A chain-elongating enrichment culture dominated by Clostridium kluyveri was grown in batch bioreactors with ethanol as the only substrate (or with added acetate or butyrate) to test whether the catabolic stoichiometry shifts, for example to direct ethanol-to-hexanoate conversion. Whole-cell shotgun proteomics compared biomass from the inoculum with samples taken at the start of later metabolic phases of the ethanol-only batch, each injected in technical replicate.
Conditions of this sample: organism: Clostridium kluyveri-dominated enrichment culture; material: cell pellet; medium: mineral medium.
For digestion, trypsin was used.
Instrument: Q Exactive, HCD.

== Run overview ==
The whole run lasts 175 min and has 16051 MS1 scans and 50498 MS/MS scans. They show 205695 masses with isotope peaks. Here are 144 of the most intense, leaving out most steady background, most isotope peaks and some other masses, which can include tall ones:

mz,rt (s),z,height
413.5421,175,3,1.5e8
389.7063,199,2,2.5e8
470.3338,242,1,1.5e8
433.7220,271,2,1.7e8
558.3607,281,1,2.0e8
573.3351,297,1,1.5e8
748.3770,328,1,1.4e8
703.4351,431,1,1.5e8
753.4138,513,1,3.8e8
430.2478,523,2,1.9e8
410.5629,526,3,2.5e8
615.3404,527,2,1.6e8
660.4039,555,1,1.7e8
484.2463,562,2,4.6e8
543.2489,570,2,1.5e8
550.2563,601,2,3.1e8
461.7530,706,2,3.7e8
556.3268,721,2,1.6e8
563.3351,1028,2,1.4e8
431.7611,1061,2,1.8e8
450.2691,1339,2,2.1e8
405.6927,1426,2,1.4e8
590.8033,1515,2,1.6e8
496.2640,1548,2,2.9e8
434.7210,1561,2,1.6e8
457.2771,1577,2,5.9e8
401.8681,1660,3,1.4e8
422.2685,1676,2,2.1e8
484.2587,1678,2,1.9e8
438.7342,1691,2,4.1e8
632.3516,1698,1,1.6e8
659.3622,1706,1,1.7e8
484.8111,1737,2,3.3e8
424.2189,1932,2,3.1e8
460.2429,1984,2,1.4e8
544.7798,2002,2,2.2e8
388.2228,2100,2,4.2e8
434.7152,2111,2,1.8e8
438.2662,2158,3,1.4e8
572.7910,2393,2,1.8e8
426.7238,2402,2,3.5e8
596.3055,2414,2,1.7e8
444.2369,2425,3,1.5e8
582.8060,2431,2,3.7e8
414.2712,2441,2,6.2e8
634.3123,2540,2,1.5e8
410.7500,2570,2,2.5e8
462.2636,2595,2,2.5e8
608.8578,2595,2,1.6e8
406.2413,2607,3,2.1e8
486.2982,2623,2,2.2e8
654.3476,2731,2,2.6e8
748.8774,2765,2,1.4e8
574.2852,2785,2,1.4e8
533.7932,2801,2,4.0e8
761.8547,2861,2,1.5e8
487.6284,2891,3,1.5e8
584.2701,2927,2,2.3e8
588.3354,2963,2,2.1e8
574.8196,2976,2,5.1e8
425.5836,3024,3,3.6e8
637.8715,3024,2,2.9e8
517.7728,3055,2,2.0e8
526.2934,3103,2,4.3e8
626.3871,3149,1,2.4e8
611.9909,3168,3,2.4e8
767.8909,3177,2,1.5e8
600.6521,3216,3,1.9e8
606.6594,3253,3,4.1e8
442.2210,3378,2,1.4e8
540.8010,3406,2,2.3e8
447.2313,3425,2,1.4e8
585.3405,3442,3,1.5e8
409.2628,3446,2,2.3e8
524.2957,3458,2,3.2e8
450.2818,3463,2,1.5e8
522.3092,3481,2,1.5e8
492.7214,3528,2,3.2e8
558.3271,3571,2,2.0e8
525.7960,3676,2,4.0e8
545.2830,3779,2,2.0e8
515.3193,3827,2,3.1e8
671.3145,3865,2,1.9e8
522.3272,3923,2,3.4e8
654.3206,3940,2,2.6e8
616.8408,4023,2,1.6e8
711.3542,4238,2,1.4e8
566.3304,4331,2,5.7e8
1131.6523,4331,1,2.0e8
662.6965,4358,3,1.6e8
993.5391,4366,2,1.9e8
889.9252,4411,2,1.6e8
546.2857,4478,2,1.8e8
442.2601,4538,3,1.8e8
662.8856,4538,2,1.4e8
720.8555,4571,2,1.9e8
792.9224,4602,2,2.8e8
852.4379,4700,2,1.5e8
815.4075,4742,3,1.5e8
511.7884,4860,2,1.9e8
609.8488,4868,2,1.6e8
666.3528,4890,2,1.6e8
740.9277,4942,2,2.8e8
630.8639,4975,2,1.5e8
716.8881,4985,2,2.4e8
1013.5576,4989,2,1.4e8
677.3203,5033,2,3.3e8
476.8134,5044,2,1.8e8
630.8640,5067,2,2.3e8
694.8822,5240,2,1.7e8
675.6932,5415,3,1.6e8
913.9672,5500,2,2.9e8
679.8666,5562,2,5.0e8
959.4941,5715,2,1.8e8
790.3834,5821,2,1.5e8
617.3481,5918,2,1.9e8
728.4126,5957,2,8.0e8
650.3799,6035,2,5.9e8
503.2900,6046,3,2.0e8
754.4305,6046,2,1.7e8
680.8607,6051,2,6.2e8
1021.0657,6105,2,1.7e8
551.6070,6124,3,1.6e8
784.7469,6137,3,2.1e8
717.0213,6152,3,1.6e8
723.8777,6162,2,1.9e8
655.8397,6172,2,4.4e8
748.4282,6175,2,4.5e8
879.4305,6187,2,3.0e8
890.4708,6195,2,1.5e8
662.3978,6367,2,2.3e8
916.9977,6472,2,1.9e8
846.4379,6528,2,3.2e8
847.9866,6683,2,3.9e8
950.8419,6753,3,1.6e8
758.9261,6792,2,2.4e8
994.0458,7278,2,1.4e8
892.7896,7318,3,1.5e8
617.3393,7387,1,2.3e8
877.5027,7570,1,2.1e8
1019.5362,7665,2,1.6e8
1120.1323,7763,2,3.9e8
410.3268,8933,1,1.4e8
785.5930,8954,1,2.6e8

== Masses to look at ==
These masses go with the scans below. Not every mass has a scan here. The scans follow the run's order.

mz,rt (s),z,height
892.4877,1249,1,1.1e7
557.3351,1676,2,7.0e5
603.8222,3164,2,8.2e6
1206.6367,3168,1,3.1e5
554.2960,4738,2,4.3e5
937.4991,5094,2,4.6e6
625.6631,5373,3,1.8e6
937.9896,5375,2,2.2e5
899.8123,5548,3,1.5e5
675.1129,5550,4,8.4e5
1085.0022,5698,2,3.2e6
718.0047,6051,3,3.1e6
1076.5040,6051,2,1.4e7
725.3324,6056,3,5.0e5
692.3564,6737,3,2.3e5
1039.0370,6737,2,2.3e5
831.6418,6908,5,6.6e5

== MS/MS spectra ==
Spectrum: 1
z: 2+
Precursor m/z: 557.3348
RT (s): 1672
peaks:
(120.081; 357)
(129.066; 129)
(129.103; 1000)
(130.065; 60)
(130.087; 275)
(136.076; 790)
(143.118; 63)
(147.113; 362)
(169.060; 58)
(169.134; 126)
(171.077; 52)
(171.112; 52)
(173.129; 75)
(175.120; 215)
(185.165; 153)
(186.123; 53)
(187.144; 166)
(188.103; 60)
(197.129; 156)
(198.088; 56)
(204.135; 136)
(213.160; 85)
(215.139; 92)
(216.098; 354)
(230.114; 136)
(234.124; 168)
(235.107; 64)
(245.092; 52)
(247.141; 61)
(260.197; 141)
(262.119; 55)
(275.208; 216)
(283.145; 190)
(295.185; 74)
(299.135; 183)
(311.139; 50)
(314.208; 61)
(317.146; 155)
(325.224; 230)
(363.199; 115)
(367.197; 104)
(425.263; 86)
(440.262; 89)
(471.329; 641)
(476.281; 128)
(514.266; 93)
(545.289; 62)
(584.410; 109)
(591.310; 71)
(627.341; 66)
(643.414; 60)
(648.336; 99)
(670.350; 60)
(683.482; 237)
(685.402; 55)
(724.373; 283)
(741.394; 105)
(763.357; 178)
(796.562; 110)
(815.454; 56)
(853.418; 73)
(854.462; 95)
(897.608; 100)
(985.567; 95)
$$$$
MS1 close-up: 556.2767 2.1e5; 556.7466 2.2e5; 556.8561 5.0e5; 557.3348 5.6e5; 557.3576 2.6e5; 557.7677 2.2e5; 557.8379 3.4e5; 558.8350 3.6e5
Assignments:
| m/z | ion |
|---|---|
| 147.113 | y1+ |
| 260.197 | y2+ |
| 815.454 | y7+ |
| 985.567 | y9+ |
| 186.123 | b2+ |
| 627.341 | b6+ |
| 741.394 | b7+ |
| 854.462 | b8+ |
| 129.103 | y1-H2O+ |
| 130.087 | y1-NH3+ |
| 724.373 | b7-NH3+ |
Likeliest peptide: KGIEQANLLK (secure)
Probably mixed in: TNTIVIPVKK [z=2] - b2+ 216.098, y2+ 275.208, b3+ 317.146, y4+ 471.329, y5+ 584.410, y6+ 683.482, y7+ 796.562, y8+ 897.608

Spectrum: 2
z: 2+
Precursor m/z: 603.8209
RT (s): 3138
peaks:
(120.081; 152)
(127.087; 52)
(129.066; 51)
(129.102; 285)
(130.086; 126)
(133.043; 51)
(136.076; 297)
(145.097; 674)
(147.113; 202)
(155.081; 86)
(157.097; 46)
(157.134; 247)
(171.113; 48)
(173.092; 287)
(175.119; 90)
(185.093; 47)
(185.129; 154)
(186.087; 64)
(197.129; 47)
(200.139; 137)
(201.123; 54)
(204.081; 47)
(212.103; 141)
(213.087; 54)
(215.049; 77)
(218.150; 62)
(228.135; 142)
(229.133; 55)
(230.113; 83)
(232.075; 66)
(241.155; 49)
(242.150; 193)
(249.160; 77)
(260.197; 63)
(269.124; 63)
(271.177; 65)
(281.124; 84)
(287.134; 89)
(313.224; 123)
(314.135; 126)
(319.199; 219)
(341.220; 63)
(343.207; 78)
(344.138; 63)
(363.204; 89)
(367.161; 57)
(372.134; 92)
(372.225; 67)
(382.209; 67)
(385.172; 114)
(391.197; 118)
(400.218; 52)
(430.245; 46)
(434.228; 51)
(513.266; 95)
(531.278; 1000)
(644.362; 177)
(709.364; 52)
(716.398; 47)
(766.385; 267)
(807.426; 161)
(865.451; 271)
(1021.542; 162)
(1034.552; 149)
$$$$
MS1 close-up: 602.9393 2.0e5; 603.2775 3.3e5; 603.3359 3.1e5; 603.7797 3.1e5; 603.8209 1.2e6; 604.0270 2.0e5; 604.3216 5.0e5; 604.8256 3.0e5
Assignments:
| m/z | ion |
|---|---|
| 147.113 | y1+ |
| 218.150 | y2+ |
| 319.199 | y3+ |
| 434.228 | y4+ |
| 531.278 | y5+ |
| 644.362 | y6+ |
| 807.426 | y7+ |
| 1034.552 | y10+ |
| 173.092 | b2+ |
| 230.113 | b3+ |
| 287.134 | b4+ |
| 400.218 | b5+ |
| 129.102 | y1-H2O+ |
| 130.086 | y1-NH3+ |
| 200.139 | y2-H2O+ |
| 201.123 | y2-NH3+ |
| 513.266 | y5-H2O+ |
| 155.081 | b2-H2O+ |
| 212.103 | b3-H2O+ |
| 269.124 | b4-H2O+ |
| 382.209 | b5-H2O+ |
| 145.097 | a2+ |
| 372.225 | a5+ |
| 129.066 | internal AG |
| 171.113 | internal GL |
| 185.093 | internal PD-CO |
| 186.087 | internal AGG |
| 213.087 | internal PD |
| 228.135 | internal GGL |
| 314.135 | internal PDT |
| 385.172 | internal PDTA |
| 391.197 | internal GGLY |
| 136.076 | imm(Y) |
Likeliest peptide: TAGGLYIPDTAK (secure)

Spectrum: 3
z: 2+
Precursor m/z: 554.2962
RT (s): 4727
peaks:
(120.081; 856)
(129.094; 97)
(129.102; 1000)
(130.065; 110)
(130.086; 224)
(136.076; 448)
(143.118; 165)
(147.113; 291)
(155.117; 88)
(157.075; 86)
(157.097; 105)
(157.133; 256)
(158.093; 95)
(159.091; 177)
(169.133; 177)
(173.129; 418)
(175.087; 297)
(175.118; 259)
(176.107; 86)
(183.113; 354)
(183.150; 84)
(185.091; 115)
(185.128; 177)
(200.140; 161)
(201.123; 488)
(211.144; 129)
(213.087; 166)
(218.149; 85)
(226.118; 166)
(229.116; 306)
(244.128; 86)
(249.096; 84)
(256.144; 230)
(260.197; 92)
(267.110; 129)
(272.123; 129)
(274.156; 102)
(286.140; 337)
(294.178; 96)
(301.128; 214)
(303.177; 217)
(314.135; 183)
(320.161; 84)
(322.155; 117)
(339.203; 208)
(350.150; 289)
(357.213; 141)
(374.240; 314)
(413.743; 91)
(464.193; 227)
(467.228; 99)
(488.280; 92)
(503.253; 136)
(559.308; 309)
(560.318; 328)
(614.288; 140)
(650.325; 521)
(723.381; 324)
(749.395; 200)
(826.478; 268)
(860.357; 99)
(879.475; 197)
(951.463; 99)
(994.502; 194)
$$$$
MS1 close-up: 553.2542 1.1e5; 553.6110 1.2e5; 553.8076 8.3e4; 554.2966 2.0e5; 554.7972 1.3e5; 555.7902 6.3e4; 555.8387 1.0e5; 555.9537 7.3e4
Assignments:
| m/z | ion |
|---|---|
| 147.113 | y1+ |
| 260.197 | y2+ |
| 374.240 | y3+ |
| 560.318 | y4+ |
| 723.381 | y5+ |
| 879.475 | y7+ |
| 994.502 | y8+ |
| 229.116 | b2+ |
| 286.140 | b3+ |
| 129.102 | y1-H2O+ |
| 130.086 | y1-NH3+ |
| 357.213 | y3-NH3+ |
| 201.123 | a2+ |
| 272.123 | internal DGV |
| 320.161 | internal GVY |
| 464.193 | internal YWN |
| 136.076 | imm(Y) |
| 159.091 | imm(W) |
Likeliest peptide: IDGVYWNIK (secure)

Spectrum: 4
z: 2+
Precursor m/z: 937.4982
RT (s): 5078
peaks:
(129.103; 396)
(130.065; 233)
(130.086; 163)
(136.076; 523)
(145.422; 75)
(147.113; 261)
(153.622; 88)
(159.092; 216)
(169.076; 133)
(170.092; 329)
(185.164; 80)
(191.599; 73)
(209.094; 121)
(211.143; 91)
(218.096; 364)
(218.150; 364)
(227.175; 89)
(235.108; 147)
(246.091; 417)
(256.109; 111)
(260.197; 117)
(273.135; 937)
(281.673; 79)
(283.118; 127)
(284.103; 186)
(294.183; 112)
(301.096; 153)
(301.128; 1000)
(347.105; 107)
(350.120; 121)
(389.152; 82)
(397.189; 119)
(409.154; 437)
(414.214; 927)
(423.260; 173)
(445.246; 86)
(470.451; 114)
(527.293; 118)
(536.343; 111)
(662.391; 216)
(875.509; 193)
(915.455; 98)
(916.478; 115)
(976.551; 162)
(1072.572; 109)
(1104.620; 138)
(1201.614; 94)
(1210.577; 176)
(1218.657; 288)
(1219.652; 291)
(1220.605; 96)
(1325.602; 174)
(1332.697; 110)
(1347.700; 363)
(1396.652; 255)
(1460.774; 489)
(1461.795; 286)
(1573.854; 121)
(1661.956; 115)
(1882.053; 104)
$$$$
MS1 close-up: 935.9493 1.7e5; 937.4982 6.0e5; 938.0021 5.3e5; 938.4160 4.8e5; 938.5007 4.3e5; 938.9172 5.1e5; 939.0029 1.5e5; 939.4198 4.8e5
Assignments:
| m/z | ion |
|---|---|
| 147.113 | y1+ |
| 218.150 | y2+ |
| 662.391 | y6+ |
| 875.509 | y8+ |
| 976.551 | y9+ |
| 1104.620 | y10+ |
| 1218.657 | y11+ |
| 1347.700 | y12+ |
| 1460.774 | y13+ |
| 1573.854 | y14+ |
| 301.128 | b2+ |
| 414.214 | b3+ |
| 527.293 | b4+ |
| 129.103 | y1-H2O+ |
| 130.086 | y1-NH3+ |
| 1201.614 | y11-NH3+ |
| 283.118 | b2-H2O+ |
| 284.103 | b2-NH3+ |
| 397.189 | b3-NH3+ |
| 273.135 | a2+ |
| 227.175 | internal IL |
| 235.108 | internal SF |
| 445.246 | internal PSFI |
| 159.092 | imm(W) |
| 1219.652 | y11+ isotope |
Likeliest peptide: NWILENQTGRPSFIAK (secure)

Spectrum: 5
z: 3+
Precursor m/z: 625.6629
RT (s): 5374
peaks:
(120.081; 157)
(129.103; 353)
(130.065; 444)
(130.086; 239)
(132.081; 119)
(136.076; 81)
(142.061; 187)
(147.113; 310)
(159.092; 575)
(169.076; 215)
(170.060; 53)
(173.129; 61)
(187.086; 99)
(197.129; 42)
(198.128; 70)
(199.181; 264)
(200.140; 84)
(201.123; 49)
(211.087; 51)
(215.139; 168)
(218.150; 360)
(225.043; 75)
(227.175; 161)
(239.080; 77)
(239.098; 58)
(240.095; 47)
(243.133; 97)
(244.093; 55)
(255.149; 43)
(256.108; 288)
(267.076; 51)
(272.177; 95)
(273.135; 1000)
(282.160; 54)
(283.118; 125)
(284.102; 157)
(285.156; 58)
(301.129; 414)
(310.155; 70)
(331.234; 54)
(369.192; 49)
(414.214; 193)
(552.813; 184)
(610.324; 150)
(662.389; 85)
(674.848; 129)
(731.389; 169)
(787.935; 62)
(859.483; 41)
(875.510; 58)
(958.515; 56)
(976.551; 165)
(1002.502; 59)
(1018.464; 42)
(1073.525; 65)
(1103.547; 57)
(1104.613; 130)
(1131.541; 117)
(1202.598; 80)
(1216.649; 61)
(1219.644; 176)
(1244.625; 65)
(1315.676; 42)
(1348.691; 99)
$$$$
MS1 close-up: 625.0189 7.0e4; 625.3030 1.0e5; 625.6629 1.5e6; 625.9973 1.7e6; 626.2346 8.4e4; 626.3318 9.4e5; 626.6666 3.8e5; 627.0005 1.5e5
Compared with scan 4, this peptide measures about 0.99 Da heavier. The peaks in common include that scan's b2+, b3+, y1+, y2+, y6+, y8+, y9+ and y10+. Moved by the same mass: scan 4's y11+ to 1219.644, y12+ to 1348.691.
Assignments:
| m/z | ion |
|---|---|
| 147.113 | y1+ |
| 218.150 | y2+ |
| 331.234 | y3+ |
| 662.389 | y6+ |
| 875.510 | y8+ |
| 976.551 | y9+ |
| 1104.613 | y10+ |
| 552.813 | y10++ |
| 1219.644 | y11+ |
| 610.324 | y11++ |
| 1348.691 | y12+ |
| 674.848 | y12++ |
| 731.389 | y13++ |
| 787.935 | y14++ |
| 301.129 | b2+ |
| 414.214 | b3+ |
| 129.103 | y1-H2O+ |
| 130.086 | y1-NH3+ |
| 200.140 | y2-H2O+ |
| 201.123 | y2-NH3+ |
| 283.118 | b2-H2O+ |
| 284.102 | b2-NH3+ |
| 273.135 | a2+ |
| 199.181 | internal IL-CO |
| 215.139 | internal LE-CO |
| 227.175 | internal IL |
| 243.133 | internal LE |
| 244.093 | internal N[+0.9840]Q |
| 120.081 | imm(F) |
| 159.092 | imm(W) |
Likeliest peptide: NWILEN[+0.9840]QTGRPSFIAK (secure)

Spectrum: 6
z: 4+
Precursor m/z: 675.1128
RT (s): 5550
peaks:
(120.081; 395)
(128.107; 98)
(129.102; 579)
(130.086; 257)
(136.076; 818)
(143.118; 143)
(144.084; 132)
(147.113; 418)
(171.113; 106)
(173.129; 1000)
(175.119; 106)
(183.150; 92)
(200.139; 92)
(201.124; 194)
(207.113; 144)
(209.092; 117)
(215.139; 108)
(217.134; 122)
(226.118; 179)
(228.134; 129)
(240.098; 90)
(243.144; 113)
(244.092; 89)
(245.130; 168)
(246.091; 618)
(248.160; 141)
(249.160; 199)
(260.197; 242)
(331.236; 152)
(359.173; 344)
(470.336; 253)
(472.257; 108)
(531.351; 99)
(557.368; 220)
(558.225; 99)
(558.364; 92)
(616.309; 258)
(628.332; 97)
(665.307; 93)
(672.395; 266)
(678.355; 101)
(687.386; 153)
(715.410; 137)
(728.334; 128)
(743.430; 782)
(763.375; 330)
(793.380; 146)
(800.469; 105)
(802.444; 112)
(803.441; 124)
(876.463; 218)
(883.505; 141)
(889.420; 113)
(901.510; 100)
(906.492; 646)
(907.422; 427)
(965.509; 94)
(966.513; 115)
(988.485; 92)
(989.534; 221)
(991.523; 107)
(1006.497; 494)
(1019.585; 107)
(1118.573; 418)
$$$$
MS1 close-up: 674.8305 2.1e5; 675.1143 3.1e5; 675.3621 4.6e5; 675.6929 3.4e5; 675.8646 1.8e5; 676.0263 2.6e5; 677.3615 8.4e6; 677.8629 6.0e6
Assignments:
| m/z | ion |
|---|---|
| 147.113 | y1+ |
| 260.197 | y2+ |
| 331.236 | y3+ |
| 531.351 | y5+ |
| 743.430 | y7+ |
| 1118.573 | y10+ |
| 201.124 | b2+ |
| 687.386 | b6+ |
| 800.469 | b7+ |
| 901.510 | b8+ |
| 129.102 | y1-H2O+ |
| 130.086 | y1-NH3+ |
| 883.505 | b8-H2O+ |
| 173.129 | a2+ |
| 120.081 | imm(F) |
| 136.076 | imm(Y) |
Likeliest peptide: SINKPFITVLNSQHPYDPDTVALK (probable)

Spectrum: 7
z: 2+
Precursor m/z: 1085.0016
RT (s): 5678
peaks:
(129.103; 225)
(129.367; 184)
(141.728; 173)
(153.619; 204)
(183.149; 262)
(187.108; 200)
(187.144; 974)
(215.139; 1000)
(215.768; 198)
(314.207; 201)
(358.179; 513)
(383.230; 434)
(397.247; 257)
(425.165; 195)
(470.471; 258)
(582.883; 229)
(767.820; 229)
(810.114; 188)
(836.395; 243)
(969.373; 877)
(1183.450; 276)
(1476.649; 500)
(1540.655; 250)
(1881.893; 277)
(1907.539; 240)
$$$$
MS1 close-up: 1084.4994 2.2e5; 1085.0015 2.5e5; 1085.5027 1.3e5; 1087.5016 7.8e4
Assignments:
| m/z | ion |
|---|---|
| 969.373 | y9+ |
| 1183.450 | y11+ |
| 1540.655 | y14+ |
| 215.139 | b2+ |
| 314.207 | b3+ |
| 1476.649 | y14-CH4SO+ |
| 383.230 | b4-H2O+ |
| 187.144 | a2+ |
| 187.108 | internal VS |
| 358.179 | internal PIM[+15.9949] |
Likeliest peptide: TIVSLNPIM[+15.9949]VDGTGMC[+57.0215]GAC[+57.0215]R as its M+1 isotope (probable)

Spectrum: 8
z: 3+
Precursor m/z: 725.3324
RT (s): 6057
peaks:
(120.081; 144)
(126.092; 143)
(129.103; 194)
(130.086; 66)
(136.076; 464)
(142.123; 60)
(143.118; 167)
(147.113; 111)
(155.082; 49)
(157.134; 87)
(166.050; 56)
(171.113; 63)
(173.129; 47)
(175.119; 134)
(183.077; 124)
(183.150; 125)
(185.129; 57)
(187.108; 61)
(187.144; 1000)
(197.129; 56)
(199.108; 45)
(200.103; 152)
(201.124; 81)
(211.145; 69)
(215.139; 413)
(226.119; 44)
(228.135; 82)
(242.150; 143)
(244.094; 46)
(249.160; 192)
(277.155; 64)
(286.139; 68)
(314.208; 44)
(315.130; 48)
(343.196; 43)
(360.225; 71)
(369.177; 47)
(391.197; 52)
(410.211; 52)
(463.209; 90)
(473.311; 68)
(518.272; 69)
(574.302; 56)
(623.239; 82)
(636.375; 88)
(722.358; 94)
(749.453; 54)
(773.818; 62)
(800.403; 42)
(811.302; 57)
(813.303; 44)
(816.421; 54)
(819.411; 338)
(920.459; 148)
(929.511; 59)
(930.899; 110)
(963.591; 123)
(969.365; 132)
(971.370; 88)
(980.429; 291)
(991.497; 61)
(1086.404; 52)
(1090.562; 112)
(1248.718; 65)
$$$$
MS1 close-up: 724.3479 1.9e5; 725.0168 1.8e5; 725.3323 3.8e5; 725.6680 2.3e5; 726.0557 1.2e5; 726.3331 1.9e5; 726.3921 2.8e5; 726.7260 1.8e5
Assignments:
| m/z | ion |
|---|---|
| 175.119 | y1+ |
| 463.209 | y4+ |
| 623.239 | y5+ |
| 811.302 | y7+ |
| 969.365 | y9+ |
| 773.818 | y14++ |
| 930.899 | y17++ |
| 980.429 | y18++ |
| 215.139 | b2+ |
| 314.208 | b3+ |
| 197.129 | b2-H2O+ |
| 187.144 | a2+ |
Likeliest peptide: TIVSLNPIMVDGTGMC[+57.0215]GAC[+57.0215]R with a sodium ion in place of a proton (+21.982 Da); the site is not settled (uncertain)

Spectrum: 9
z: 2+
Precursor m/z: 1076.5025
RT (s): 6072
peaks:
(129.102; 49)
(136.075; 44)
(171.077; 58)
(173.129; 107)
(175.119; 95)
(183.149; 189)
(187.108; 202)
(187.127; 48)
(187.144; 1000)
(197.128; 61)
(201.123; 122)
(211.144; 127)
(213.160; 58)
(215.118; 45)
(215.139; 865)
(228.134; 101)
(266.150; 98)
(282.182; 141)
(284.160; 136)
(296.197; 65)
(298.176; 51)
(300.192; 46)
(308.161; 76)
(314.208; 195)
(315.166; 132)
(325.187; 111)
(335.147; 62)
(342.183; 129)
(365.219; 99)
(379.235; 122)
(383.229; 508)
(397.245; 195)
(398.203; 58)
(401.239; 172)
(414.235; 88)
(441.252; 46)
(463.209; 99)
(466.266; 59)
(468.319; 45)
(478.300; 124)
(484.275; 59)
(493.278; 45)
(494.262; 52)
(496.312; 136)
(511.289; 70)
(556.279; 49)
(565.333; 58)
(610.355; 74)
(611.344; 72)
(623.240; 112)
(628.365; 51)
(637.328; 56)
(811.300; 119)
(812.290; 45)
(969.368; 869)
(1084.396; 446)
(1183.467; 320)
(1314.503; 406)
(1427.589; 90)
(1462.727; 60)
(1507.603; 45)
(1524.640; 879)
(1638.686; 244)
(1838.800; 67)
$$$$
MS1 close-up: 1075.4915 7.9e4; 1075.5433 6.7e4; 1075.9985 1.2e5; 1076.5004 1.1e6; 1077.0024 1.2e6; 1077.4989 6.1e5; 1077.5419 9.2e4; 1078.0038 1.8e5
Assignments:
| m/z | ion |
|---|---|
| 175.119 | y1+ |
| 335.147 | y2+ |
| 463.209 | y4+ |
| 623.240 | y5+ |
| 811.300 | y7+ |
| 969.368 | y9+ |
| 1084.396 | y10+ |
| 1183.467 | y11+ |
| 1314.503 | y12+ |
| 1427.589 | y13+ |
| 1524.640 | y14+ |
| 1638.686 | y15+ |
| 1838.800 | y17+ |
| 215.139 | b2+ |
| 314.208 | b3+ |
| 401.239 | b4+ |
| 628.365 | b6+ |
| 1507.603 | y14-NH3+ |
| 197.128 | b2-H2O+ |
| 296.197 | b3-H2O+ |
| 383.229 | b4-H2O+ |
| 496.312 | b5-H2O+ |
| 610.355 | b6-H2O+ |
| 611.344 | b6-NH3+ |
| 187.144 | a2+ |
| 173.129 | internal SL-CO |
| 183.149 | internal PI-CO |
| 187.108 | internal VS |
| 201.123 | internal SL |
| 211.144 | internal PI |
| 213.160 | internal IV |
| 228.134 | internal LN |
| 282.182 | internal IVS-H2O |
| 300.192 | internal IVS |
| 315.166 | internal SLN |
| 325.187 | internal LNP |
| 342.183 | internal PIM |
| 414.235 | internal VSLN |
| 441.252 | internal PIMV |
| 556.279 | internal PIMVD |
Likeliest peptide: TIVSLNPIMVDGTGMC[+57.0215]GAC[+57.0215]R (secure)

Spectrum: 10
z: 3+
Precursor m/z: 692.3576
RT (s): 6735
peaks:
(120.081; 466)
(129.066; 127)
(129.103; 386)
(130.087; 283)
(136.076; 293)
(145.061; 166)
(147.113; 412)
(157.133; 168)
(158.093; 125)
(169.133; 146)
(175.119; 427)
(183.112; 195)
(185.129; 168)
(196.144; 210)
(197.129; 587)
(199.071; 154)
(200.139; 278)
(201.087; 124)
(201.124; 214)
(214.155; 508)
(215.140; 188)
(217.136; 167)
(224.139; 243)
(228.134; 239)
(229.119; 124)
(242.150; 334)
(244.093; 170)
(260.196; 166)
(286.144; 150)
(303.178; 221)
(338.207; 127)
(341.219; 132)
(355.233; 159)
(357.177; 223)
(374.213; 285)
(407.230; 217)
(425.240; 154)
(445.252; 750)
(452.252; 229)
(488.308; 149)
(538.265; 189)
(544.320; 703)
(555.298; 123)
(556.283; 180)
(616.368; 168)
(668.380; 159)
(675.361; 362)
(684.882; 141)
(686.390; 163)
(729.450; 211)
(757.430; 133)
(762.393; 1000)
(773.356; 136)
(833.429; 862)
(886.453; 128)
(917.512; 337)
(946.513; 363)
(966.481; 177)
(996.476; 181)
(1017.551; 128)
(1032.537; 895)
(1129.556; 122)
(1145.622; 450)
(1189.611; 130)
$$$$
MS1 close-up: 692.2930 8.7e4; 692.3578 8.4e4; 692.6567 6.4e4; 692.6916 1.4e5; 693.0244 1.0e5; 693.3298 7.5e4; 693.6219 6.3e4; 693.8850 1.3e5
Assignments:
| m/z | ion |
|---|---|
| 175.119 | y1+ |
| 303.178 | y3+ |
| 374.213 | y4+ |
| 445.252 | y5+ |
| 544.320 | y6+ |
| 675.361 | y7+ |
| 762.393 | y8+ |
| 833.429 | y9+ |
| 946.513 | y10+ |
| 1017.551 | y11+ |
| 228.134 | b2+ |
| 341.219 | b3+ |
| 686.390 | b6+ |
| 757.430 | b7+ |
| 1129.556 | b11+ |
| 158.093 | y1-NH3+ |
| 425.240 | b4-NH3+ |
| 555.298 | b5-H2O+ |
| 556.283 | b5-NH3+ |
| 668.380 | b6-H2O+ |
| 200.139 | a2+ |
| 129.066 | internal GA |
| 157.133 | internal LA-CO |
| 185.129 | internal LA |
| 197.129 | internal LT-H2O |
| 201.087 | internal AE |
| 215.140 | internal LT |
| 242.150 | internal GAL |
| 244.093 | internal N[+0.9840]GA |
| 357.177 | internal N[+0.9840]GAL |
Likeliest peptide: QVLTMLAEN[+0.9840]GALASMVAAGAR (probable)

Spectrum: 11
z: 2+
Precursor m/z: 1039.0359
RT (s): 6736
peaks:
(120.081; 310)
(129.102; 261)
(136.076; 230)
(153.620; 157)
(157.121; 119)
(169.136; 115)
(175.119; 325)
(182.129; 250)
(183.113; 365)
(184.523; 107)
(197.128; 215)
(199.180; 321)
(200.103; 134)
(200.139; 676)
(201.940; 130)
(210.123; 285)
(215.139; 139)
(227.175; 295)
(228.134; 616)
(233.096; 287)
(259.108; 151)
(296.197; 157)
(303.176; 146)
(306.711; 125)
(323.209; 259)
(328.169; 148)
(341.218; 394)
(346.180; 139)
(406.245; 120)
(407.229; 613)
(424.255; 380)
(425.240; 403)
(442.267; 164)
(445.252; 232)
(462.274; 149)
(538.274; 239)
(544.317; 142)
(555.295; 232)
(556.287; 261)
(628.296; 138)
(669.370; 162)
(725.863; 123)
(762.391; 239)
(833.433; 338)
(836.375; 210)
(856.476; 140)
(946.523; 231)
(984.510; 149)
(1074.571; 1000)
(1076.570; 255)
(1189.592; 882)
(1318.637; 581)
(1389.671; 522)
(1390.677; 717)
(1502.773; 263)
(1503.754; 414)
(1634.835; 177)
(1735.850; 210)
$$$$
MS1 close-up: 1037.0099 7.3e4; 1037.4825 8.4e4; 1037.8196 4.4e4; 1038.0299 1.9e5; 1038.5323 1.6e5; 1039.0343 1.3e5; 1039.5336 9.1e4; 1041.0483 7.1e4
Assignments:
| m/z | ion |
|---|---|
| 175.119 | y1+ |
| 303.176 | y3+ |
| 445.252 | y5+ |
| 544.317 | y6+ |
| 762.391 | y8+ |
| 833.433 | y9+ |
| 946.523 | y10+ |
| 1074.571 | y12+ |
| 1189.592 | y13+ |
| 1318.637 | y14+ |
| 1389.671 | y15+ |
| 1502.773 | y16+ |
| 228.134 | b2+ |
| 341.218 | b3+ |
| 442.267 | b4+ |
| 210.123 | b2-H2O+ |
| 323.209 | b3-H2O+ |
| 424.255 | b4-H2O+ |
| 425.240 | b4-NH3+ |
| 555.295 | b5-H2O+ |
| 556.287 | b5-NH3+ |
| 669.370 | b6-NH3+ |
| 200.139 | a2+ |
| 197.128 | internal LT-H2O |
| 200.103 | internal AAG |
| 215.139 | internal LT |
| 233.096 | internal TM |
| 328.169 | internal LTM-H2O |
| 346.180 | internal LTM |
| 1390.677 | y15+ isotope |
Likeliest peptide: QVLTMLAEN[+0.9840]GALASMVAAGAR as its M+2 isotope (probable)

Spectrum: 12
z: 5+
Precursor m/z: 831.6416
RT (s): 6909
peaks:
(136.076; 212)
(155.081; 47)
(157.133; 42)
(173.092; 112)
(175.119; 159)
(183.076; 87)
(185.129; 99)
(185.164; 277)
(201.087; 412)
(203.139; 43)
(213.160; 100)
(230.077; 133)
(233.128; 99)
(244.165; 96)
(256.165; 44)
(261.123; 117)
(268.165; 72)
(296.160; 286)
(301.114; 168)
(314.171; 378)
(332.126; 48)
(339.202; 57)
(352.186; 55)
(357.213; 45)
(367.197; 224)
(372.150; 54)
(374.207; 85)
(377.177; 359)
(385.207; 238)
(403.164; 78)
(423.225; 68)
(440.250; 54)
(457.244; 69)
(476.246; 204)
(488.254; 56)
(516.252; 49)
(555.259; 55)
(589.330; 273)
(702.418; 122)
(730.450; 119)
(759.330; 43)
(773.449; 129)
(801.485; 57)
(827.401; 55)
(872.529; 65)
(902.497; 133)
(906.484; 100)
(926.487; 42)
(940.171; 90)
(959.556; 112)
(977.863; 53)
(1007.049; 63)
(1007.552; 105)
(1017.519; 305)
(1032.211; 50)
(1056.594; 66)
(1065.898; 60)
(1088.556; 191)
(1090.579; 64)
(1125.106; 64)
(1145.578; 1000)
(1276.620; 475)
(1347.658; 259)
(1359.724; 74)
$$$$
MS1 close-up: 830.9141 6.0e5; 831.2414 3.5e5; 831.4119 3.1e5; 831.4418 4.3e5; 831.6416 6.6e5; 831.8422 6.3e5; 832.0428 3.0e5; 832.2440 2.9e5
Assignments:
| m/z | ion |
|---|---|
| 175.119 | y1+ |
| 1007.049 | y19++ |
| 1056.594 | y20++ |
| 1125.106 | y21++ |
| 906.484 | y25+++ |
| 940.171 | y26+++ |
| 977.863 | y27+++ |
| 1032.211 | y28+++ |
| 1065.898 | y29+++ |
| 213.160 | b2+ |
| 827.401 | b8-NH3+ |
| 185.164 | a2+ |
| 136.076 | imm(Y) |
| 1007.552 | y19++ isotope |
Likeliest peptide: IVNDAAPYLTYITPFSHHVTAEGGLTPLRDETIISLAR as its M+2 isotope (probable); else IVN[+0.9840]DAAPYLTYITPFSHHVTAEGGLTPLRDETIISLAR as its M+1 isotope (outside chance)
The extra dalton could be deamidation or an isotope peak.

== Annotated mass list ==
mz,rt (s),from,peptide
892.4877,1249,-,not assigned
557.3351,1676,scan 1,KGIEQANLLK
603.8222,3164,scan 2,TAGGLYIPDTAK
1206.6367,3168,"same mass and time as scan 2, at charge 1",TAGGLYIPDTAK
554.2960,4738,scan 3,IDGVYWNIK
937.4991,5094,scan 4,NWILENQTGRPSFIAK
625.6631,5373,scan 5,NWILEN[+0.9840]QTGRPSFIAK
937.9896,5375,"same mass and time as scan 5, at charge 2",NWILEN[+0.9840]QTGRPSFIAK
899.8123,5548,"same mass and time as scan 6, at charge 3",SINKPFITVLNSQHPYDPDTVALK
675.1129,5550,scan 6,SINKPFITVLNSQHPYDPDTVALK
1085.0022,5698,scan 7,TIVSLNPIM[+15.9949]VDGTGMC[+57.0215]GAC[+57.0215]R as its M+1 isotope
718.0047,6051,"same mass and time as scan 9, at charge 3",TIVSLNPIMVDGTGMC[+57.0215]GAC[+57.0215]R
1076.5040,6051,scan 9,TIVSLNPIMVDGTGMC[+57.0215]GAC[+57.0215]R
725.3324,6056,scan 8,"TIVSLNPIMVDGTGMC[+57.0215]GAC[+57.0215]R, carrying a sodium ion in place of a proton (+21.982 Da) at an undetermined site (only a guess)"
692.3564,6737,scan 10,QVLTMLAEN[+0.9840]GALASMVAAGAR
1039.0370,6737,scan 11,QVLTMLAEN[+0.9840]GALASMVAAGAR as its M+2 isotope
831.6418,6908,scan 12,IVNDAAPYLTYITPFSHHVTAEGGLTPLRDETIISLAR as its M+2 isotope